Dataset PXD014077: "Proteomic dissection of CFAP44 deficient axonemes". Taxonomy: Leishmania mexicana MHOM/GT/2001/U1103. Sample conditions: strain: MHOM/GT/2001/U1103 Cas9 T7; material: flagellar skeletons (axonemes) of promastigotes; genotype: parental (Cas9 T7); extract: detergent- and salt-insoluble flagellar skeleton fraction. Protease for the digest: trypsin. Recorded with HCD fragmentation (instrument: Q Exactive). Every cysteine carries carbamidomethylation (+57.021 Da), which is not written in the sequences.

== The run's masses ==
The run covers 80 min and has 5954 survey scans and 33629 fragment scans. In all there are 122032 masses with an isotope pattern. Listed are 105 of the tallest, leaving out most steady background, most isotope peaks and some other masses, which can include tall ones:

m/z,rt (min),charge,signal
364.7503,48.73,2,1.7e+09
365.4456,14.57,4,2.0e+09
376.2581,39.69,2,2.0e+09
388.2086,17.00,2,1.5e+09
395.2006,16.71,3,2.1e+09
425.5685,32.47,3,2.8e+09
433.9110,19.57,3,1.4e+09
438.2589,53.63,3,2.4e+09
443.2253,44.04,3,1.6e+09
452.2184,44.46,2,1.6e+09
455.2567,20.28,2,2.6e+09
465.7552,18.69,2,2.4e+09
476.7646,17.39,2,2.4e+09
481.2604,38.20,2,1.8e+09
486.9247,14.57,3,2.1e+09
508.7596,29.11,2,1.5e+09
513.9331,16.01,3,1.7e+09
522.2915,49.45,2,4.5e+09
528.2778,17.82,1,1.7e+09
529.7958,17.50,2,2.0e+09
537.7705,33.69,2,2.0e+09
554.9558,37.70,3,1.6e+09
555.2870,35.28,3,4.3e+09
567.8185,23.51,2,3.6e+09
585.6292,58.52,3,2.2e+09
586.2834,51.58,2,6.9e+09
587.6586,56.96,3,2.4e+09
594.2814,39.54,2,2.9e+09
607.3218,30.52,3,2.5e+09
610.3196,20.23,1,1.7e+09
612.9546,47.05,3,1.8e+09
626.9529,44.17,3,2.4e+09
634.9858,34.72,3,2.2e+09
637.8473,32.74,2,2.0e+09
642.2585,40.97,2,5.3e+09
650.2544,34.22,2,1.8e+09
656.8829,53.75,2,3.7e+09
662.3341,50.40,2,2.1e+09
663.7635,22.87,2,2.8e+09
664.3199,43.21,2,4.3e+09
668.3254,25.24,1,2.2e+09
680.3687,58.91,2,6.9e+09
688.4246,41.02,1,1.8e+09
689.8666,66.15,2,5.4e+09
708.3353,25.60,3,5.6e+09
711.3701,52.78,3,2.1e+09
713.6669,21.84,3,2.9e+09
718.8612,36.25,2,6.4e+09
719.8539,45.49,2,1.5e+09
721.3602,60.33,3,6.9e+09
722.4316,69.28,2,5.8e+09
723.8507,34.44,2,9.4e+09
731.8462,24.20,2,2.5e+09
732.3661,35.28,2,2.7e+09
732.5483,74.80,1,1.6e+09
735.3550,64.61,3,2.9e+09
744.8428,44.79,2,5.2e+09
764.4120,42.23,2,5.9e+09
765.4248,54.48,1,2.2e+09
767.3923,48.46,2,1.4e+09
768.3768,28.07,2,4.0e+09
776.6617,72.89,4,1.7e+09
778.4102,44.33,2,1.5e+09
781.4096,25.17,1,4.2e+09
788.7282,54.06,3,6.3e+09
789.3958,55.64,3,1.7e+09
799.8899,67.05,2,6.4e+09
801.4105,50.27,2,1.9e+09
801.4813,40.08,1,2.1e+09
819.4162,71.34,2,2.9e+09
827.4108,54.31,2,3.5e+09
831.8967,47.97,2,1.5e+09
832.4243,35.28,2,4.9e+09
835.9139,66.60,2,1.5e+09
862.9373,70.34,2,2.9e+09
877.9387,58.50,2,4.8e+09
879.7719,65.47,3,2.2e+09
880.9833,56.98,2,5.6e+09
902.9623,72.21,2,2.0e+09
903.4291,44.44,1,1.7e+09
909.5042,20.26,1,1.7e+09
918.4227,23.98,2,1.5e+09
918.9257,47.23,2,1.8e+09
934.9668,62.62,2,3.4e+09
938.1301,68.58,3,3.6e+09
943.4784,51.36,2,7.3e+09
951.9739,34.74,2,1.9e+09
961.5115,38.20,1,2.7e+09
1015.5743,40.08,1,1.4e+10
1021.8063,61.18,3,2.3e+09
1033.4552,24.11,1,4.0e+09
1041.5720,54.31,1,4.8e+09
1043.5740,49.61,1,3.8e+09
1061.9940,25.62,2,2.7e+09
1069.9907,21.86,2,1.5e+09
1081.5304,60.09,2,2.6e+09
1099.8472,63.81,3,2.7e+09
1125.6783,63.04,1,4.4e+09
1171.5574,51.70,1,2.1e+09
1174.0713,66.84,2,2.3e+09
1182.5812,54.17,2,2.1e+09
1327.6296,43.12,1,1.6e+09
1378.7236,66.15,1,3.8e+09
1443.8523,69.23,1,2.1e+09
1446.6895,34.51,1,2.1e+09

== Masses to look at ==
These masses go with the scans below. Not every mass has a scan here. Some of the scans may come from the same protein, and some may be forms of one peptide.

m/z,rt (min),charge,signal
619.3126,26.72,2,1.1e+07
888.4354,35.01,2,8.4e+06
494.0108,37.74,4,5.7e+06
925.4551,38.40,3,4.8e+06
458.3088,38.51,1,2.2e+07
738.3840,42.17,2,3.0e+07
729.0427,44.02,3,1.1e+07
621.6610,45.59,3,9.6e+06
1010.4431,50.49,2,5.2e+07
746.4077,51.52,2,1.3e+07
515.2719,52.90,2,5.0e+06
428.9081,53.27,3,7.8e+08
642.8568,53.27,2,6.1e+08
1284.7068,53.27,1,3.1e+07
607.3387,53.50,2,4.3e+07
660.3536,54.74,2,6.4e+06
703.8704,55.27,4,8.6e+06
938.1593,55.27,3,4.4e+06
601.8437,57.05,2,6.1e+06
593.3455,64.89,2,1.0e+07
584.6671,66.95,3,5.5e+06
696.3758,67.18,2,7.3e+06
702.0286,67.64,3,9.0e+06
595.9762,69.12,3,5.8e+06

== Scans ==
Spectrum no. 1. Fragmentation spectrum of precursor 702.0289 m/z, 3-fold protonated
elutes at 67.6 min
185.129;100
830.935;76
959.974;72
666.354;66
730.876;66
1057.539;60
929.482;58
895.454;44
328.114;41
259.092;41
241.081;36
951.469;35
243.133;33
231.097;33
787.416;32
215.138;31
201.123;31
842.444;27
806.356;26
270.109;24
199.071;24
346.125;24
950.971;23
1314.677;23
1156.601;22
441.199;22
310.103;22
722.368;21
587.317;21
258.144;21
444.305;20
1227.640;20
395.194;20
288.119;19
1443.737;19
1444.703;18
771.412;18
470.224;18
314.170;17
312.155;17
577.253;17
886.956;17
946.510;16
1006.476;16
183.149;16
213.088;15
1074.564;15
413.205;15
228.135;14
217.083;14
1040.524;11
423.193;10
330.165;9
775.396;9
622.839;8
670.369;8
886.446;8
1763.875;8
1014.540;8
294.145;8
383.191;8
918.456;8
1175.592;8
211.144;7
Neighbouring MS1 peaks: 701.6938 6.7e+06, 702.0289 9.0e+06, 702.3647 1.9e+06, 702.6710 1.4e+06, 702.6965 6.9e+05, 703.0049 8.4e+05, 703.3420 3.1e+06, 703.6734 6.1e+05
Ranking:
#1 AIEESIESAVQSATNELRR as its M+1 isotope, probability 99%
Protein: Uncharacterized protein (LMXM_13_1600, E9API4)
Peak labels: 444.305 is y3, 946.510 is y8, 1074.564 is y9, 587.317 is y10 2+, 622.839 is y11 2+, 666.354 is y12 2+, 730.876 is y13 2+, 787.416 is y14 2+, 830.935 is y15 2+, 895.454 is y16 2+, 959.974 is y17 2+, 185.129 is b2, 314.170 is b3, 670.369 is y5-NH3, 771.412 is y6-NH3, 842.444 is y7-NH3, 929.482 is y8-NH3, 1057.539 is y9-NH3, 1156.601 is y10-NH3, 1227.640 is y11-NH3, 1314.677 is y12-NH3, 722.368 is y13-NH3 2+, 886.446 is y16-H2O 2+, 950.971 is y17-H2O 2+, 951.469 is y17-NH3 2+, 199.071 is internal ES-H2O, 201.123 is internal SI, 215.138 is internal IE-CO, 217.083 is internal ES, 228.135 is internal VQ, 231.097 is internal EE-CO, 241.081 is internal EE-H2O, 243.133 is internal IE, 258.144 is internal SAV, 259.092 is internal EE, 270.109 is internal ESA-H2O, 288.119 is internal ESA, 312.155 is internal ESI-H2O, 328.114 is internal EES-H2O, 330.165 is internal ESI, 346.125 is internal EES

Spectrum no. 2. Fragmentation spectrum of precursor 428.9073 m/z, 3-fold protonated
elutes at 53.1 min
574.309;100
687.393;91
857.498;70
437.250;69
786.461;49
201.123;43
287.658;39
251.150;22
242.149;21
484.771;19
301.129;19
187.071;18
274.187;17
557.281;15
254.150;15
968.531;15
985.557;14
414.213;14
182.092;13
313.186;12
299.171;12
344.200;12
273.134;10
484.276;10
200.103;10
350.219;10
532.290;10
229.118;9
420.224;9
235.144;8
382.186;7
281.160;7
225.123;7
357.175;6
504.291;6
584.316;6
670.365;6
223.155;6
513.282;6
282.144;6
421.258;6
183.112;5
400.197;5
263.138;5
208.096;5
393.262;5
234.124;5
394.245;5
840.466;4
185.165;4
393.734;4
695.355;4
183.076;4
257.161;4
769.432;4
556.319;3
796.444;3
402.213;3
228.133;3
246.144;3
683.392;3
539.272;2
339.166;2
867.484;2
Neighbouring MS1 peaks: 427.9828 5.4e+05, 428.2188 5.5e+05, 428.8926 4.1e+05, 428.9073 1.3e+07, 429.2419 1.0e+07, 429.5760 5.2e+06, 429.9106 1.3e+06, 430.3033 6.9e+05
Ranking:
#1 ADLQAVLHYVR, probability 99%
Protein: Uncharacterized protein (LMXM_22_0730, E9AVQ7)
Peak labels: 274.187 is y2, 437.250 is y3, 574.309 is y4, 287.658 is y4 2+, 687.393 is y5, 344.200 is y5 2+, 786.461 is y6, 393.734 is y6 2+, 857.498 is y7, 985.557 is y8, 187.071 is b2, 257.161 is y2-NH3, 420.224 is y3-NH3, 557.281 is y4-NH3, 670.365 is y5-NH3, 769.432 is y6-NH3, 840.466 is y7-NH3, 968.531 is y8-NH3, 484.771 is y8-NH3 2+, 282.144 is b3-H2O, 200.103 is internal QA, 201.123 is internal DL-CO, 223.155 is internal LH-CO, 229.118 is internal DL, 235.144 is internal YV-CO, 242.149 is internal LQ, 251.150 is internal LH, 263.138 is internal YV, 273.134 is internal HY-CO, 299.171 is internal QAV, 301.129 is internal HY, 313.186 is internal LQA, 350.219 is internal VLH, 357.175 is internal DLQ, 400.197 is internal HYV, 414.213 is internal LHY, 421.258 is internal AVLH, 513.282 is internal VLHY

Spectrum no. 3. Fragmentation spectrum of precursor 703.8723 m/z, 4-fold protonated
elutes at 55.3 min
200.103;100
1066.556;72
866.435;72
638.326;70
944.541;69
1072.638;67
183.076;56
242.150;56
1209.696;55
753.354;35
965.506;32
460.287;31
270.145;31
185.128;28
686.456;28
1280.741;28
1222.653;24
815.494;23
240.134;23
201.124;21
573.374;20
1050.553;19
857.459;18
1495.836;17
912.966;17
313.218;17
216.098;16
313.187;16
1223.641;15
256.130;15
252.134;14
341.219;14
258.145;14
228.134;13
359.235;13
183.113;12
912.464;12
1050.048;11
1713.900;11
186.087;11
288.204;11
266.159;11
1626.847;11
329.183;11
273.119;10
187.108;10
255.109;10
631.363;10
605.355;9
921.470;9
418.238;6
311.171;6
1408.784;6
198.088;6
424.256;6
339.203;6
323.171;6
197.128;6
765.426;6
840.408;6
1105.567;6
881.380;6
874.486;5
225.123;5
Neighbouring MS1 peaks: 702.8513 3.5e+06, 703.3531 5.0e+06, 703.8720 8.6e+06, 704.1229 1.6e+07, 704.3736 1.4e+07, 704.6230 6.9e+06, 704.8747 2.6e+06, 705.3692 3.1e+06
Ranking:
#1 AQLSSVQGSIQSMSQAHKEELLTALR, probability 99%
Protein: Uncharacterized protein (LMXM_13_1600, E9API4)
Peak labels: 288.204 is y2, 359.235 is y3, 460.287 is y4, 573.374 is y5, 686.456 is y6, 815.494 is y7, 944.541 is y8, 1072.638 is y9, 1209.696 is y10, 605.355 is y10 2+, 1280.741 is y11, 1408.784 is y12, 1495.836 is y13, 1626.847 is y14, 1713.900 is y15, 857.459 is y15 2+, 921.470 is y16 2+, 1050.048 is y19 2+, 200.103 is b2, 313.187 is b3, 912.464 is y16-H2O 2+, 912.966 is y16-NH3 2+, 1105.567 is y20-NH3 2+, 183.076 is b2-NH3, 840.408 is b9-H2O, 183.113 is internal LS-H2O, 185.128 is internal AL, 186.087 is internal QG, 187.108 is internal SV, 198.088 is internal QS-H2O, 201.124 is internal LS, 216.098 is internal QS, 228.134 is internal VQ, 240.134 is internal KE-H2O, 242.150 is internal QL, 255.109 is internal QGS-H2O, 258.145 is internal KE, 266.159 is internal HK, 273.119 is internal QGS, 311.171 is internal QLS-H2O, 329.183 is internal QLS, 1050.553 is y19 2+ 13C

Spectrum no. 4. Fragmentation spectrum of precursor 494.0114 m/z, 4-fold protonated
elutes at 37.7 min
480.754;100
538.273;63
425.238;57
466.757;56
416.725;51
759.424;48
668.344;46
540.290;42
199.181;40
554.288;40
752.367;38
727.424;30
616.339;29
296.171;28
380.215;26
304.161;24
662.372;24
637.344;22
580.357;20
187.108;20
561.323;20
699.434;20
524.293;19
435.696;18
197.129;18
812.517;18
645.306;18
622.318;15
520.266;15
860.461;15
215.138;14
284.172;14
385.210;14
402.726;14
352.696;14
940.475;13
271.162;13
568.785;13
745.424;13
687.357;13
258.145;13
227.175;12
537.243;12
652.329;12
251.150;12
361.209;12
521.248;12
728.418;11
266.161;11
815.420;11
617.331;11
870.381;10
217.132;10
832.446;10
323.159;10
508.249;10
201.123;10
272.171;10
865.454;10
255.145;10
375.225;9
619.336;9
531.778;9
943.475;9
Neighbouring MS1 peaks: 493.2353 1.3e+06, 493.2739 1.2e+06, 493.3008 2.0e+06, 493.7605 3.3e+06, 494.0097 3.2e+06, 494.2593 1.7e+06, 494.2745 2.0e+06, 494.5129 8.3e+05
Ranking: not identified

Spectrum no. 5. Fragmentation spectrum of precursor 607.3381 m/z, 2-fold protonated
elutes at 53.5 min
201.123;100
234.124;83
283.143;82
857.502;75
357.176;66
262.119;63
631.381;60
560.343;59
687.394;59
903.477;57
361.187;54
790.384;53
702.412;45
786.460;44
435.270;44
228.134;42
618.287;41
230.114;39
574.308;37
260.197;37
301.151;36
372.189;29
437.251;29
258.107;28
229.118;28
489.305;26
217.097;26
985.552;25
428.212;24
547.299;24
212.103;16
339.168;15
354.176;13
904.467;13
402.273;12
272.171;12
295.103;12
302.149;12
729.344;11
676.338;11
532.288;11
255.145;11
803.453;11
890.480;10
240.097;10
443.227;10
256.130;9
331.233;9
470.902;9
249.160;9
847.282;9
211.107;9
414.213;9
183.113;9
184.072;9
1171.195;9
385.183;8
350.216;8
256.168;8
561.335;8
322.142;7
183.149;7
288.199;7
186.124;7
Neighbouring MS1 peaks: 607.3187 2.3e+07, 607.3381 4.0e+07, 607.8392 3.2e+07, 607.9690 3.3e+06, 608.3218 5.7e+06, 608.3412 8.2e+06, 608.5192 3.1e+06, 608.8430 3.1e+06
Against scan 2, this peptide measures about 71.04 Da lighter. Recurring here: scan 2's y3, y4, y5, y6, y7 and y8.
Ranking:
#1 DLQAVLHYVR, probability 99%
Protein: Uncharacterized protein (LMXM_22_0730, E9AVQ7)
Peak labels: 437.251 is y3, 574.308 is y4, 687.394 is y5, 786.460 is y6, 857.502 is y7, 985.552 is y8, 229.118 is b2, 357.176 is b3, 428.212 is b4, 211.107 is b2-H2O, 339.168 is b3-H2O, 201.123 is a2, 350.216 is internal VLH, 414.213 is internal LHY

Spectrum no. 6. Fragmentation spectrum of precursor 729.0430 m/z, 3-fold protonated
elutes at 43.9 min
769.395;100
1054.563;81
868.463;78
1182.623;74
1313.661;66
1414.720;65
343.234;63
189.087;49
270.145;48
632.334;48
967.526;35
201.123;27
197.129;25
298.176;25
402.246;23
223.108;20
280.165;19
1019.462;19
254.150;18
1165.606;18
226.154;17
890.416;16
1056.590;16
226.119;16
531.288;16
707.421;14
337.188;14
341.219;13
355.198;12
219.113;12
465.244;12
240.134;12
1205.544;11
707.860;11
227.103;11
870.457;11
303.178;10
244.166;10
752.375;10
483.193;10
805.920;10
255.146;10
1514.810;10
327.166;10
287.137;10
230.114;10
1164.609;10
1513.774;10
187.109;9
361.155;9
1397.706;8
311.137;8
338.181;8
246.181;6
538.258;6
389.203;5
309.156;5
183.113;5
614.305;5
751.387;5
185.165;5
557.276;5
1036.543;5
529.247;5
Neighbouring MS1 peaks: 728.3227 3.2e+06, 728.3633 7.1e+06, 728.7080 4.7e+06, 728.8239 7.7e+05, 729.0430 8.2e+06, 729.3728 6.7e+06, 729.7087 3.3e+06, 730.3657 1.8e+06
Ranking:
#1 TSVTGAGPVTMQSVVHTEVQR as its M+1 isotope, probability 99%
Protein: Uncharacterized protein (LMXM_13_1600, E9API4)
Peak labels: 303.178 is y2, 402.246 is y3, 531.288 is y4, 632.334 is y5, 769.395 is y6, 868.463 is y7, 967.526 is y8, 1054.563 is y9, 1182.623 is y10, 1313.661 is y11, 1414.720 is y12, 707.860 is y12 2+, 1513.774 is y13, 805.920 is y14 2+, 189.087 is b2, 389.203 is b4, 751.387 is y6-H2O, 752.375 is y6-NH3, 1164.609 is y10-H2O, 270.145 is b3-H2O, 1397.706 is b15-H2O, 183.113 is internal VT-H2O, 187.109 is internal SV, 197.129 is internal PV, 201.123 is internal VT, 226.119 is internal AGP, 230.114 is internal TGA, 254.150 is internal GPV, 280.165 is internal PVT-H2O, 287.137 is internal TGAG, 298.176 is internal PVT, 338.181 is internal VHT, 355.198 is internal GPVT, 361.155 is internal TMQ, 557.276 is internal PVTMQ, 1165.606 is y10-H2O 13C

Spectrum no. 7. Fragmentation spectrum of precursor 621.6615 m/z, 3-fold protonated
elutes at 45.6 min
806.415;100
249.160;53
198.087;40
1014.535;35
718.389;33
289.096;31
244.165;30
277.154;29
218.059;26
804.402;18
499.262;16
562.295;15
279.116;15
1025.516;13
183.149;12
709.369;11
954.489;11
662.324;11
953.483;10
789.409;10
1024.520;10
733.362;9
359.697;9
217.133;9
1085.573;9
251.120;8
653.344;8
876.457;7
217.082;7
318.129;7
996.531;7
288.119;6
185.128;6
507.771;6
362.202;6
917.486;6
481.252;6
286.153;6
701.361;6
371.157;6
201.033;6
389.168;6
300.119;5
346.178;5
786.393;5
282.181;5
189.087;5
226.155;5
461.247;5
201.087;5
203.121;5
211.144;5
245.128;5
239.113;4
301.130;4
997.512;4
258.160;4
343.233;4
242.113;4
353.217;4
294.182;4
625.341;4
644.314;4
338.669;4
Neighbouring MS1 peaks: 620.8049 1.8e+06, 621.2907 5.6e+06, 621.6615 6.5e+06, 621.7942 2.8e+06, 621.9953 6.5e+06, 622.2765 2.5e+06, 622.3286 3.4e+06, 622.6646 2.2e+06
Ranking:
#1 YLIATSEAPIAAYHTNK, probability 99%
Protein: serine--tRNA ligase (LMXM_11_0100, E9ANF6)
Peak labels: 362.202 is y3, 499.262 is y4, 662.324 is y5, 733.362 is y6, 804.402 is y7, 917.486 is y8, 1014.535 is y9, 507.771 is y9 2+, 1085.573 is y10, 277.154 is b2, 481.252 is y4-H2O, 644.314 is y5-H2O, 786.393 is y7-H2O, 996.531 is y9-H2O, 997.512 is y9-NH3, 249.160 is a2, 282.181 is internal API, 288.119 is internal SEA, 300.119 is internal TSE-H2O, 318.129 is internal TSE, 353.217 is internal APIA, 389.168 is internal ATSE, 653.344 is internal PIAAYH
Likely also present: GCAFPFTASQR (2+), giving 218.059 is b2, 289.096 is b3, 461.247 is y4, 562.295 is y5, 806.415 is y7, 953.483 is y8, 1024.520 is y9

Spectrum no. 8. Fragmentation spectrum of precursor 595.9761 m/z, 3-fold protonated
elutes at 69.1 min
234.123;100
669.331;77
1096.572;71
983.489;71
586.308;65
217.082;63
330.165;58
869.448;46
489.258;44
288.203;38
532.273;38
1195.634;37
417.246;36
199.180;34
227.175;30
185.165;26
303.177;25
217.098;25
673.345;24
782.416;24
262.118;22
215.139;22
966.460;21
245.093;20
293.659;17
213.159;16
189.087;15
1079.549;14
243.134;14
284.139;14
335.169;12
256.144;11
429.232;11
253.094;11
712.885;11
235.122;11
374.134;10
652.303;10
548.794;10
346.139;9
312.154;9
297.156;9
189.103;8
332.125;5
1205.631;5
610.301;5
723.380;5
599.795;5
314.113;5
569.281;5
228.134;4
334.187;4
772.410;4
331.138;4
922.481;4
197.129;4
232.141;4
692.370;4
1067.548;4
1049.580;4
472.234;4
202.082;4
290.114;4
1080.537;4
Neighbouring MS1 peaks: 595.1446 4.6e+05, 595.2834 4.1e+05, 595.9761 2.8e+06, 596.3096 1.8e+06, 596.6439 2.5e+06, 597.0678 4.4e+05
Ranking:
#1 NFSEIVLNSIHDELR, probability 99%
Protein: Uncharacterized protein (LMXM_13_1600, E9API4)
Peak labels: 288.203 is y2, 417.246 is y3, 532.273 is y4, 669.331 is y5, 335.169 is y5 2+, 782.416 is y6, 869.448 is y7, 983.489 is y8, 1096.572 is y9, 548.794 is y9 2+, 1195.634 is y10, 262.118 is b2, 652.303 is y5-NH3, 966.460 is y8-NH3, 1079.549 is y9-NH3, 245.093 is b2-NH3, 331.138 is b3-H2O, 332.125 is b3-NH3, 234.123 is a2, 185.165 is internal IV-CO, 189.087 is internal SE-CO, 202.082 is internal NS, 213.159 is internal IV, 215.139 is internal EI-CO, 217.082 is internal SE, 228.134 is internal LN, 243.134 is internal EI, 253.094 is internal HD, 312.154 is internal SEI-H2O, 330.165 is internal SEI, 429.232 is internal SEIV

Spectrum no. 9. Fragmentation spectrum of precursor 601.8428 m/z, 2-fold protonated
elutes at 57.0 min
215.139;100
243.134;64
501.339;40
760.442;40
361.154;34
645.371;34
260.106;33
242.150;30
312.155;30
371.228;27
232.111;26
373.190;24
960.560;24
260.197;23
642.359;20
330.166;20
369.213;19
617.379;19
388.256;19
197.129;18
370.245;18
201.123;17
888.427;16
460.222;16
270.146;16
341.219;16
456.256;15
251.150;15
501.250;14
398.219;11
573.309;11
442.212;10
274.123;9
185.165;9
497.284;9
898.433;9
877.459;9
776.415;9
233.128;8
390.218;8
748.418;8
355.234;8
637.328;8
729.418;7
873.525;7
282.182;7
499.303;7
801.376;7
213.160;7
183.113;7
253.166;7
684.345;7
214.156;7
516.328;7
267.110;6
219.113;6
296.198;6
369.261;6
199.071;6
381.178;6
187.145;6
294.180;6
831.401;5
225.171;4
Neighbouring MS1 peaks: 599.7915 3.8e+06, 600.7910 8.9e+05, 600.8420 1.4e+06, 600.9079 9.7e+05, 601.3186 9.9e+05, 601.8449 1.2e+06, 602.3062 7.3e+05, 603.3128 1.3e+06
Ranking:
#1 LESLCVLQLK, probability 99%
Protein: serine--tRNA ligase (LMXM_11_0100, E9ANF6)
Peak labels: 260.197 is y2, 388.256 is y3, 501.339 is y4, 760.442 is y6, 873.525 is y7, 960.560 is y8, 243.134 is b2, 330.166 is b3, 370.245 is y3-H2O, 371.228 is y3-NH3, 312.155 is b3-H2O, 684.345 is b6-H2O, 215.139 is a2, 341.219 is internal VLQ, 355.234 is internal LQL, 361.154 is internal SLC, 373.190 is internal LCV, 460.222 is internal SLCV, 501.250 is internal CVLQ

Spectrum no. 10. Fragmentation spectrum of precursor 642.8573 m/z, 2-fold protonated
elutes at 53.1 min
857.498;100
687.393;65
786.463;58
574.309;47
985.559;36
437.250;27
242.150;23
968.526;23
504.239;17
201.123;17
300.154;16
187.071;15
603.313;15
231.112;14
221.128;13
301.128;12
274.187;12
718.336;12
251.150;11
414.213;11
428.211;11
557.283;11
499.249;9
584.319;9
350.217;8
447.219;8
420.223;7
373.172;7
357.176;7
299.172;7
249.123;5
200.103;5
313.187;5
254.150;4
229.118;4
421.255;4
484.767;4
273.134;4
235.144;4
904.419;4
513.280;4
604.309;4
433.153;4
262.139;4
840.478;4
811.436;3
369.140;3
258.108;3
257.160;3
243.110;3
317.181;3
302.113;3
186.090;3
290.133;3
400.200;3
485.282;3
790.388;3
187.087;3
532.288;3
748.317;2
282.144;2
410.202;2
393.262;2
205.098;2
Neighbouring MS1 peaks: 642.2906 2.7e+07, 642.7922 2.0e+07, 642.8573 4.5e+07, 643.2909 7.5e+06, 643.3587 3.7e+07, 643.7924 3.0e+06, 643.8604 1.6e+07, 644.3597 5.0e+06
The same neutral mass as scan 2, at another charge and at about the same time. Shared peaks include that scan's b2, y2, y3, y4, y5, y6, y7 and y8.
Ranking:
#1 ADLQAVLHYVR, probability 99%
Protein: Uncharacterized protein (LMXM_22_0730, E9AVQ7)
Peak labels: 274.187 is y2, 437.250 is y3, 574.309 is y4, 687.393 is y5, 786.463 is y6, 857.498 is y7, 985.559 is y8, 187.071 is b2, 300.154 is b3, 428.211 is b4, 499.249 is b5, 257.160 is y2-NH3, 420.223 is y3-NH3, 557.283 is y4-NH3, 840.478 is y7-NH3, 968.526 is y8-NH3, 484.767 is y8-NH3 2+, 282.144 is b3-H2O, 410.202 is b4-H2O, 200.103 is internal QA, 201.123 is internal DL-CO, 229.118 is internal DL, 242.150 is internal LQ, 251.150 is internal LH, 273.134 is internal HY-CO, 299.172 is internal QAV, 301.128 is internal HY, 313.187 is internal LQA, 350.217 is internal VLH, 357.176 is internal DLQ, 400.200 is internal HYV, 414.213 is internal LHY, 421.255 is internal AVLH, 513.280 is internal VLHY
Likely also present: FTMWDVGGQDK (2+), giving 249.123 is b2, 262.139 is y2, 447.219 is y4, 504.239 is y5, 718.336 is y7, 904.419 is y8

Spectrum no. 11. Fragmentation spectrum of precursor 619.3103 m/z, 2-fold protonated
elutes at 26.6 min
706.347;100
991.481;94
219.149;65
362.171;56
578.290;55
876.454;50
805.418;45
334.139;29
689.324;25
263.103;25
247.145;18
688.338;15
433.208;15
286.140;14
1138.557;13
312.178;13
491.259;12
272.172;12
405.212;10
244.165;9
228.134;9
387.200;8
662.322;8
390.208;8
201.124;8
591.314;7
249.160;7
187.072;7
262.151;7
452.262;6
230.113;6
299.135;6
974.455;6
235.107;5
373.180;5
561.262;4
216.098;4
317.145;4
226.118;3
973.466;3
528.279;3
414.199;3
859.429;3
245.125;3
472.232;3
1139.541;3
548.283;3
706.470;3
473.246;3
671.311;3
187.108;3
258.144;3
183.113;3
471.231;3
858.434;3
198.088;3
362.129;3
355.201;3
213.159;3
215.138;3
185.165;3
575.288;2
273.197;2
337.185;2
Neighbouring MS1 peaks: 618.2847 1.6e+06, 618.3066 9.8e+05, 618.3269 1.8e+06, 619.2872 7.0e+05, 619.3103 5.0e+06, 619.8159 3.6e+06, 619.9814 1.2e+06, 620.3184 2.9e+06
Ranking:
#1 VFDAVQSTQSR, probability 99%
Protein: Uncharacterized protein (LMXM_13_1600, E9API4)
Peak labels: 262.151 is y2, 390.208 is y3, 491.259 is y4, 578.290 is y5, 706.347 is y6, 805.418 is y7, 876.454 is y8, 991.481 is y9, 1138.557 is y10, 247.145 is b2, 362.171 is b3, 433.208 is b4, 245.125 is y2-NH3, 373.180 is y3-NH3, 473.246 is y4-H2O, 561.262 is y5-NH3, 688.338 is y6-H2O, 689.324 is y6-NH3, 859.429 is y8-NH3, 973.466 is y9-H2O, 974.455 is y9-NH3, 219.149 is a2, 405.212 is a4, 187.072 is internal DA, 198.088 is internal QS-H2O, 216.098 is internal QS, 228.134 is internal VQ, 230.113 is internal TQ, 235.107 is internal FD-CO, 263.103 is internal FD, 286.140 is internal DAV, 299.135 is internal QST-H2O, 317.145 is internal QST, 334.139 is internal FDA, 414.199 is internal DAVQ

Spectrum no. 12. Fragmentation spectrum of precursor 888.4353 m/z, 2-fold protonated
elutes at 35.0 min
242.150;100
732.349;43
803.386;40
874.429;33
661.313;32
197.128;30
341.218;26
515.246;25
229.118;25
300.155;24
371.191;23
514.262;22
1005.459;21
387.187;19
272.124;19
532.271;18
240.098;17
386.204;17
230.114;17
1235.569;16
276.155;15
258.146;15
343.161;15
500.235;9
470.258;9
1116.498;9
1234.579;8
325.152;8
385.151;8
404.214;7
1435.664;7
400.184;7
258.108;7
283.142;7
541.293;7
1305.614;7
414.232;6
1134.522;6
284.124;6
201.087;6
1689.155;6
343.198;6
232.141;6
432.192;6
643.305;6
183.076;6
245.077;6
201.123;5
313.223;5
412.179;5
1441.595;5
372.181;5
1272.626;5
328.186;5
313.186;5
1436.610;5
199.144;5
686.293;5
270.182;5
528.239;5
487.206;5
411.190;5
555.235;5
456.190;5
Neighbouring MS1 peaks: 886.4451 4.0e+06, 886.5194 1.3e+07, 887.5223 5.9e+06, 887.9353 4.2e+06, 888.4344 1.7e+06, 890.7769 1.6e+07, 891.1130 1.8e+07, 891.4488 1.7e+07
Ranking:
#1 AAVVEATQMAAAEQQEK as its M+1 isotope, probability 99%
Protein: Uncharacterized protein (LMXM_13_1600, E9API4)
Peak labels: 276.155 is y2, 404.214 is y3, 532.271 is y4, 661.313 is y5, 732.349 is y6, 803.386 is y7, 874.429 is y8, 1005.459 is y9, 1234.579 is y11, 1305.614 is y12, 242.150 is b3, 341.218 is b4, 470.258 is b5, 541.293 is b6, 258.146 is y2-H2O, 386.204 is y3-H2O, 387.187 is y3-NH3, 514.262 is y4-H2O, 515.246 is y4-NH3, 643.305 is y5-H2O, 1116.498 is y10-NH3, 313.223 is a4, 183.076 is internal EA-H2O, 199.144 is internal VV, 201.087 is internal EA, 201.123 is internal VE-CO, 229.118 is internal VE, 230.114 is internal TQ, 240.098 is internal EQ-H2O, 258.108 is internal EQ, 270.182 is internal AVV, 272.124 is internal AAE, 300.155 is internal VEA, 328.186 is internal VVE, 343.161 is internal AAAE, 400.184 is internal AAEQ, 432.192 is internal ATQM

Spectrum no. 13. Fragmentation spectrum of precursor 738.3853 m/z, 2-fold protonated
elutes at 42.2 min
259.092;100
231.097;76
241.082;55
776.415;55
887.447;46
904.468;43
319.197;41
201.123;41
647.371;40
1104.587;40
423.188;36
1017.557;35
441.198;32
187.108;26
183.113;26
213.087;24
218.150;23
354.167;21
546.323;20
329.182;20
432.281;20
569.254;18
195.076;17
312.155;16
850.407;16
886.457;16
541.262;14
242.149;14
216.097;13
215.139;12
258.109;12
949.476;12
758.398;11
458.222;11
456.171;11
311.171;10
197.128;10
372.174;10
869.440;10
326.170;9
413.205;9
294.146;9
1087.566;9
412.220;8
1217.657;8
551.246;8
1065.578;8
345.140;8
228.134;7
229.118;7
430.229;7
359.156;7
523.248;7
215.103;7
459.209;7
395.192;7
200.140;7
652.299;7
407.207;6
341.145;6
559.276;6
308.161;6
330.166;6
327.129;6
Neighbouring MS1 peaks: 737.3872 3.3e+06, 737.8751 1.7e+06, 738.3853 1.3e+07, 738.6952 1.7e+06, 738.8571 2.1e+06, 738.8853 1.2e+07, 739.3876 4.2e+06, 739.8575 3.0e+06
Ranking:
#1 EELSLQETNLTAK, probability 99%
Protein: Uncharacterized protein (LMXM_13_1600, E9API4)
Peak labels: 218.150 is y2, 319.197 is y3, 432.281 is y4, 546.323 is y5, 647.371 is y6, 776.415 is y7, 904.468 is y8, 1017.557 is y9, 1104.587 is y10, 259.092 is b2, 372.174 is b3, 459.209 is b4, 200.140 is y2-H2O, 201.123 is y2-NH3, 758.398 is y7-H2O, 886.457 is y8-H2O, 887.447 is y8-NH3, 1087.566 is y10-NH3, 241.082 is b2-H2O, 354.167 is b3-H2O, 441.198 is b4-H2O, 231.097 is a2, 197.128 is internal LT-H2O, 215.139 is internal LT, 216.097 is internal TN, 228.134 is internal NL, 242.149 is internal LQ, 258.109 is internal QE, 311.171 is internal SLQ-H2O, 312.155 is internal ELS-H2O, 327.129 is internal ETN-H2O, 329.182 is internal SLQ, 330.166 is internal ELS, 341.145 is internal QET-H2O, 345.140 is internal ETN, 359.156 is internal QET, 430.229 is internal TNLT, 458.222 is internal SLQE

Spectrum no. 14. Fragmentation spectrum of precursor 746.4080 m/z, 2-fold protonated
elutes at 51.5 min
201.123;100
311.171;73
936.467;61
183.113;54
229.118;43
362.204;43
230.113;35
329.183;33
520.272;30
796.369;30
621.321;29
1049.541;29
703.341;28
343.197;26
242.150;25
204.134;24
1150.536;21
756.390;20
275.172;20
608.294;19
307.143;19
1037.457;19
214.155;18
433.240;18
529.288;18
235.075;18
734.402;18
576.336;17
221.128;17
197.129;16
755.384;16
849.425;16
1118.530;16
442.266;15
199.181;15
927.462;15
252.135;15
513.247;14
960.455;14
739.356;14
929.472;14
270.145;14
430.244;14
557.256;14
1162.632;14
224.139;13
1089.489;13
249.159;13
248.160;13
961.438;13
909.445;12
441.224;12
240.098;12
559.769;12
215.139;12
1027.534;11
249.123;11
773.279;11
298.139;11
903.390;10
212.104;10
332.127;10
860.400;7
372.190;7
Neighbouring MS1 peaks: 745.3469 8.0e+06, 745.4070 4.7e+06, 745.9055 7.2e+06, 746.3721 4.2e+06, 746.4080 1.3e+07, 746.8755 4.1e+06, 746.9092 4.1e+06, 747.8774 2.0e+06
Ranking:
#1 VTQLISDLTSASAGK as its M+1 isotope, probability 99%
Protein: Uncharacterized protein (LMXM_13_1600, E9API4)
Peak labels: 204.134 is y2, 275.172 is y3, 362.204 is y4, 433.240 is y5, 520.272 is y6, 621.321 is y7, 734.402 is y8, 849.425 is y9, 936.467 is y10, 1049.541 is y11, 1162.632 is y12, 201.123 is b2, 329.183 is b3, 442.266 is b4, 183.113 is b2-H2O, 311.171 is b3-H2O, 197.129 is internal LT-H2O, 212.104 is internal TQ-H2O, 214.155 is internal QL-CO, 215.139 is internal LT, 229.118 is internal DL, 230.113 is internal TQ, 242.150 is internal QL, 343.197 is internal TQL

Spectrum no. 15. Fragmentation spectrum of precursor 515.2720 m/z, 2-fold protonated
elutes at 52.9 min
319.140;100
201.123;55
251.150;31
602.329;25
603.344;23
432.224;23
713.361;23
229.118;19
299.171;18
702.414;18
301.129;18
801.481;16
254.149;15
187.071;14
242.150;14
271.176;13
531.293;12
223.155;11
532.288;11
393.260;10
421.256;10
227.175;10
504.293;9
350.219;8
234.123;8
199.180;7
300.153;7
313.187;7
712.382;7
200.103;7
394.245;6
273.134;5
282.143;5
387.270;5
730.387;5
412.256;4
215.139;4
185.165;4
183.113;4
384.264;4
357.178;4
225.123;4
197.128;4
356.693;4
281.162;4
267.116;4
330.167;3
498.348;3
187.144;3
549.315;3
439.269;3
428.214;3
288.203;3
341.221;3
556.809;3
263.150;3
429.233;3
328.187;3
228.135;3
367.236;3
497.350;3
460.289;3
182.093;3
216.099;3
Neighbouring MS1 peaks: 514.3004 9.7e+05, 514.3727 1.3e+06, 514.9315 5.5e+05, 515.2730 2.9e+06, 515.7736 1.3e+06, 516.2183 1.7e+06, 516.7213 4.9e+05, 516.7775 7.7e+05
Relative to scan 10, this peptide measures about 255.17 Da lighter. Recurring here: that scan's b2, b3 and b4. Moved by the same mass: scan 10's y4 to 319.140 (y2 here), y5 to 432.224 (y3 here), y6 to 531.293 (y4 here), y7 to 602.329 (y5 here), y8 to 730.387 (y6 here).
Ranking:
#1 ADLQAVLHY, probability 99%
Protein: Uncharacterized protein (LMXM_22_0730, E9AVQ7)
Peak labels: 319.140 is y2, 432.224 is y3, 531.293 is y4, 602.329 is y5, 730.387 is y6, 187.071 is b2, 300.153 is b3, 428.214 is b4, 301.129 is y2-H2O, 713.361 is y6-NH3, 282.143 is b3-H2O, 299.171 is internal QAV, 313.187 is internal LQA, 350.219 is internal VLH, 357.178 is internal DLQ, 412.256 is internal LQAV, 421.256 is internal AVLH

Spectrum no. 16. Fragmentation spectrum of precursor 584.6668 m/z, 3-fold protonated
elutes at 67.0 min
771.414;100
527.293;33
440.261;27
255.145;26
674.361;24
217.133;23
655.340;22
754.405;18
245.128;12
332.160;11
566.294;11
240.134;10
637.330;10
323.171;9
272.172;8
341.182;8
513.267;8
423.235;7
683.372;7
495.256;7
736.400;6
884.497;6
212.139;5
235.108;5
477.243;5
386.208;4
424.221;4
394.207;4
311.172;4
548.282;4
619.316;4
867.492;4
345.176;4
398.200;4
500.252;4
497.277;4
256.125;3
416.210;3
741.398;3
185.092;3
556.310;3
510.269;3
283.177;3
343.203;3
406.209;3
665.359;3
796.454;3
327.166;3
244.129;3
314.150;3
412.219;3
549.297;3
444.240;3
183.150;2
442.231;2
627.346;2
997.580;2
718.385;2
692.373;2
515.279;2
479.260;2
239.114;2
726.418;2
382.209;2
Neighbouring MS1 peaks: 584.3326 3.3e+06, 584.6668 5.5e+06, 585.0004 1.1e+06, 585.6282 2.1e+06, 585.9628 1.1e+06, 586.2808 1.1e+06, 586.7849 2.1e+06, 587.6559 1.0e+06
Ranking:
#1 APAATTAAVLLPFSPAPR as its M+1 isotope, probability 90%
Protein: Uncharacterized protein (LMXM_27_1790, E9AZ79)
Peak labels: 272.172 is y2, 440.261 is y4, 527.293 is y5, 674.361 is y6, 771.414 is y7, 386.208 is y7 2+, 884.497 is y8, 997.580 is y9, 240.134 is b3, 311.172 is b4, 412.219 is b5, 513.267 is b6, 655.340 is b8, 754.405 is b9, 867.492 is b10, 255.145 is y2-NH3, 423.235 is y4-NH3, 510.269 is y5-NH3, 394.207 is b5-H2O, 495.256 is b6-H2O, 566.294 is b7-H2O, 637.330 is b8-H2O, 736.400 is b9-H2O, 212.139 is a3, 283.177 is a4, 627.346 is a8, 726.418 is a9, 185.092 is internal SP, 217.133 is internal PF-CO, 235.108 is internal FS, 244.129 is internal AAT, 245.128 is internal PF, 314.150 is internal PFS-H2O, 332.160 is internal PFS, 341.182 is internal PAAT, 345.176 is internal AATT, 442.231 is internal PAATT, 500.252 is internal PFSPA

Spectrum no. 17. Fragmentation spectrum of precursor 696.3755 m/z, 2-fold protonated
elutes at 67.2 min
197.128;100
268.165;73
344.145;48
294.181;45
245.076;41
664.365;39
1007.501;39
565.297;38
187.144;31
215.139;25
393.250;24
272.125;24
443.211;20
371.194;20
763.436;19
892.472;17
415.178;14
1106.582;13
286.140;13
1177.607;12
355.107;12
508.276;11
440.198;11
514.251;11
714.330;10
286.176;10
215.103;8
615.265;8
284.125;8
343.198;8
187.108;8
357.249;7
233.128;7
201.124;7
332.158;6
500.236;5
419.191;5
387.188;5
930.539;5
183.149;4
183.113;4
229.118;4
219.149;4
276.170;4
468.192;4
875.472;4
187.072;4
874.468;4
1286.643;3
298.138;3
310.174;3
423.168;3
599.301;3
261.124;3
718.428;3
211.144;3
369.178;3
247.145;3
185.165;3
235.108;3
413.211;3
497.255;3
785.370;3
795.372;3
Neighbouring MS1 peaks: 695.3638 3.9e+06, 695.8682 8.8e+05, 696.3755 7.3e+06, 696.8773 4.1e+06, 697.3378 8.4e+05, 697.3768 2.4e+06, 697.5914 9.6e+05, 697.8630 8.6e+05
Ranking:
#1 LTAVDEVVGDVFK, probability 99%
Protein: Uncharacterized protein (LMXM_13_1600, E9API4)
Peak labels: 294.181 is y2, 393.250 is y3, 508.276 is y4, 565.297 is y5, 664.365 is y6, 763.436 is y7, 892.472 is y8, 1007.501 is y9, 1106.582 is y10, 1177.607 is y11, 215.139 is b2, 286.176 is b3, 276.170 is y2-H2O, 874.468 is y8-H2O, 197.128 is b2-H2O, 268.165 is b3-H2O, 187.144 is a2, 187.108 is internal VD-CO, 201.124 is internal EV-CO, 215.103 is internal VD, 219.149 is internal VF-CO, 229.118 is internal EV, 245.076 is internal DE, 247.145 is internal VF, 272.125 is internal VGD, 286.140 is internal AVD, 344.145 is internal VDE, 371.194 is internal VVGD, 387.188 is internal TAVD, 419.191 is internal GDVF, 443.211 is internal VDEV, 875.472 is y8-H2O 13C

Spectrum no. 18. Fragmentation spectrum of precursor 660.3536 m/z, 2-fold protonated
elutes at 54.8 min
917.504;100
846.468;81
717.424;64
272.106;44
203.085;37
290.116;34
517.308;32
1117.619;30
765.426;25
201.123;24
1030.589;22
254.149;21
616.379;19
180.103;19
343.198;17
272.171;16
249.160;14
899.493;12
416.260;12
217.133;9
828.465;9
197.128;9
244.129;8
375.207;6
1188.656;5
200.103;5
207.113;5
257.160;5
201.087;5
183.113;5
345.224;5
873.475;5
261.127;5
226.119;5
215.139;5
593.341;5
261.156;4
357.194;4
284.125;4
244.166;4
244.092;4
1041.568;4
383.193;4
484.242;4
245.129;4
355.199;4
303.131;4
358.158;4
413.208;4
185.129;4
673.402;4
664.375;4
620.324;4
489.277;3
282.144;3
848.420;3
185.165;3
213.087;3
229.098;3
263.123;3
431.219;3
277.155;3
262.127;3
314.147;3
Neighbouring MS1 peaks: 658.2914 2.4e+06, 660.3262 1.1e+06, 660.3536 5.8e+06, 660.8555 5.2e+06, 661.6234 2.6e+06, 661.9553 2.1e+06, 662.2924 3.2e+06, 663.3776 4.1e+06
Ranking:
#1 MASLAETVTAAVR, probability 99%
Protein: Uncharacterized protein (LMXM_13_1600, E9API4)
Peak labels: 345.224 is y3, 416.260 is y4, 517.308 is y5, 616.379 is y6, 717.424 is y7, 846.468 is y8, 917.504 is y9, 1030.589 is y10, 1117.619 is y11, 1188.656 is y12, 203.085 is b2, 290.116 is b3, 257.160 is y2-NH3, 899.493 is y9-H2O, 272.106 is b3-H2O, 183.113 is internal SL-H2O, 185.129 is internal LA, 201.087 is internal AE, 201.123 is internal SL, 226.119 is internal TAA-H2O, 244.129 is internal TAA, 343.198 is internal ASLA

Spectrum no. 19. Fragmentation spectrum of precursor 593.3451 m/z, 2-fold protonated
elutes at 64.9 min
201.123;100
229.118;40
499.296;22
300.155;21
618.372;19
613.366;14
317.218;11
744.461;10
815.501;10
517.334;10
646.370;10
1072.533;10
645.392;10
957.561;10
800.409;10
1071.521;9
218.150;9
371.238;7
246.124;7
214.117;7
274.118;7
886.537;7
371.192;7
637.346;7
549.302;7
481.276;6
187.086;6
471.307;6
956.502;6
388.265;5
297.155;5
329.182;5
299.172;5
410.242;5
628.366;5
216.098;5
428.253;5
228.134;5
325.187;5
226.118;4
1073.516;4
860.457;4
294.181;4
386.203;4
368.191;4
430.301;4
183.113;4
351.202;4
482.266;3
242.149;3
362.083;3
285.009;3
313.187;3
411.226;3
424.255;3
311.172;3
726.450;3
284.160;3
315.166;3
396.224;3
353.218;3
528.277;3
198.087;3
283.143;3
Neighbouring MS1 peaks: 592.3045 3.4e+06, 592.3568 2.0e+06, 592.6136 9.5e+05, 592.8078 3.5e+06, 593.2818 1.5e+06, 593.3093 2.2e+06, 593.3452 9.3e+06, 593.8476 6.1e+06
Ranking:
#1 DIAAAVQSLVAK, probability 99%
Protein: Uncharacterized protein (LMXM_13_1600, E9API4)
Peak labels: 218.150 is y2, 317.218 is y3, 430.301 is y4, 517.334 is y5, 645.392 is y6, 744.461 is y7, 815.501 is y8, 886.537 is y9, 229.118 is b2, 300.155 is b3, 371.192 is b4, 628.366 is y6-NH3, 726.450 is y7-H2O, 201.123 is a2, 198.087 is internal QS-H2O, 214.117 is internal AAA, 216.098 is internal QS, 228.134 is internal VQ, 242.149 is internal AAV, 297.155 is internal VQS-H2O, 299.172 is internal AVQ, 311.172 is internal QSL-H2O, 313.187 is internal AAAV, 315.166 is internal VQS, 329.182 is internal QSL, 386.203 is internal AVQS, 428.253 is internal VQSL

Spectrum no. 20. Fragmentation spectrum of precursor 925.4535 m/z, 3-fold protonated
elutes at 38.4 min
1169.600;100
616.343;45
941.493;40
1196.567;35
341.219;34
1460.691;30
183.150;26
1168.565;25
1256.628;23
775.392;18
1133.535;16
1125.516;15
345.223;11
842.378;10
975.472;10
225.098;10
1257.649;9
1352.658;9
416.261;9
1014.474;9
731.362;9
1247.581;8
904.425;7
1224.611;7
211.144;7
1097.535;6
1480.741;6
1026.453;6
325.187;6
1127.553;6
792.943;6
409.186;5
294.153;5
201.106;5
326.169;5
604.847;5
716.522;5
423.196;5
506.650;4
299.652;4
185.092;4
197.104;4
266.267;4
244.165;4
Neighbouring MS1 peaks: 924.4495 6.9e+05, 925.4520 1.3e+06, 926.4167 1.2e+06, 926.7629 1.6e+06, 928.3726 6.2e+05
Ranking:
#1 QGAAERDNPSVAPSHSPMPIDAEAVAR as its M+1 isotope, probability 90%
Protein: Uncharacterized protein (LMXM_13_1600, E9API4)
Peak labels: 345.223 is y3, 416.261 is y4, 616.343 is y6, 731.362 is y7, 941.493 is y9, 1169.600 is y11, 1256.628 is y12, 1480.741 is y14, 842.378 is b8, 1026.453 is b10, 1125.516 is b11, 1196.567 is b12, 1097.535 is a11, 1168.565 is a12, 183.150 is internal PI-CO, 185.092 is internal PS, 197.104 is internal SH-CO, 211.144 is internal PI, 225.098 is internal SH, 326.169 is internal PID, 409.186 is internal PSHS

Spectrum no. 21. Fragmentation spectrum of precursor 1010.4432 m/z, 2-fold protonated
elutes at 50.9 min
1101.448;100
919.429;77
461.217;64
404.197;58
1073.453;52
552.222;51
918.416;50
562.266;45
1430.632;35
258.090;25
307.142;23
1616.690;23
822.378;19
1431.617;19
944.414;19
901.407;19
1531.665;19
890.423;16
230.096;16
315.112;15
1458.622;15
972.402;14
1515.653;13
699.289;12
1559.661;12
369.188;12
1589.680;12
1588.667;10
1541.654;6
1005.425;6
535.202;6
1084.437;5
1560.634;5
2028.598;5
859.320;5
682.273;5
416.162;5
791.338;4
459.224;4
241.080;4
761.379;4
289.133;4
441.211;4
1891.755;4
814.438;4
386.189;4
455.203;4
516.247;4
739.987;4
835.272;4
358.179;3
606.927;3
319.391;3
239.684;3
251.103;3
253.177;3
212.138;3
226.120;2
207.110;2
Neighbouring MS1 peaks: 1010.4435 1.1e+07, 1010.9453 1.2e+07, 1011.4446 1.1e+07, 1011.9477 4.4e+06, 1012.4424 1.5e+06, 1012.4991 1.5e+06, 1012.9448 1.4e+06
Ranking: none found

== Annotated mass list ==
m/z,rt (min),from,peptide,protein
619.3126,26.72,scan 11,VFDAVQSTQSR,Uncharacterized protein (E9API4)
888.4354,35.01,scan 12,AAVVEATQMAAAEQQEK as its M+1 isotope,Uncharacterized protein (E9API4)
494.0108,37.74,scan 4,unlabelled,-
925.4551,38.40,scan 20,QGAAERDNPSVAPSHSPMPIDAEAVAR as its M+1 isotope,Uncharacterized protein (E9API4)
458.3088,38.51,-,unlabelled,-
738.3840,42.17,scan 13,EELSLQETNLTAK,Uncharacterized protein (E9API4)
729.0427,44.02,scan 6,TSVTGAGPVTMQSVVHTEVQR as its M+1 isotope,Uncharacterized protein (E9API4)
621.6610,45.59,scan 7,YLIATSEAPIAAYHTNK,serine--tRNA ligase (E9ANF6)
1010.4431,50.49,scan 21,unlabelled,-
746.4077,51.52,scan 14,VTQLISDLTSASAGK as its M+1 isotope,Uncharacterized protein (E9API4)
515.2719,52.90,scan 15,ADLQAVLHY,Uncharacterized protein (E9AVQ7)
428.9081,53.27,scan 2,ADLQAVLHYVR,Uncharacterized protein (E9AVQ7)
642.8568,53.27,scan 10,ADLQAVLHYVR,Uncharacterized protein (E9AVQ7)
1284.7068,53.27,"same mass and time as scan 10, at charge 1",ADLQAVLHYVR,Uncharacterized protein (E9AVQ7)
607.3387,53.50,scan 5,DLQAVLHYVR,Uncharacterized protein (E9AVQ7)
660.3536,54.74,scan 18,MASLAETVTAAVR,Uncharacterized protein (E9API4)
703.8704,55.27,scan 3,AQLSSVQGSIQSMSQAHKEELLTALR,Uncharacterized protein (E9API4)
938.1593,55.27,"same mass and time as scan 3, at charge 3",AQLSSVQGSIQSMSQAHKEELLTALR,Uncharacterized protein (E9API4)
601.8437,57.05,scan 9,LESLCVLQLK,serine--tRNA ligase (E9ANF6)
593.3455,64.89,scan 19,DIAAAVQSLVAK,Uncharacterized protein (E9API4)
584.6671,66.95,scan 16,APAATTAAVLLPFSPAPR as its M+1 isotope,Uncharacterized protein (E9AZ79)
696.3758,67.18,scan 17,LTAVDEVVGDVFK,Uncharacterized protein (E9API4)
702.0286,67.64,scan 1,AIEESIESAVQSATNELRR as its M+1 isotope,Uncharacterized protein (E9API4)
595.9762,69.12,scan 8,NFSEIVLNSIHDELR,Uncharacterized protein (E9API4)

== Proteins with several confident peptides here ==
- Scans 1, 3, 6, 8, 11, 12, 13, 14, 17, 18, 19 and 20: 12 peptides of Uncharacterized protein (LMXM_13_1600, E9API4). These scans cover residues 82-96, 105-131, 203-219, 252-270, 306-329, 609-634, 790-815, 884-898, 928-948 and 970-981 of its 1212 residues.
- Scans 2, 5, 10 and 15: 3 peptides of Uncharacterized protein (LMXM_22_0730, E9AVQ7). These scans cover residues 398-408 of its 416 residues.
- Scans 7 and 9: 2 peptides of serine--tRNA ligase (LMXM_11_0100, E9ANF6). These scans cover residues 96-105 and 260-276 of its 474 residues.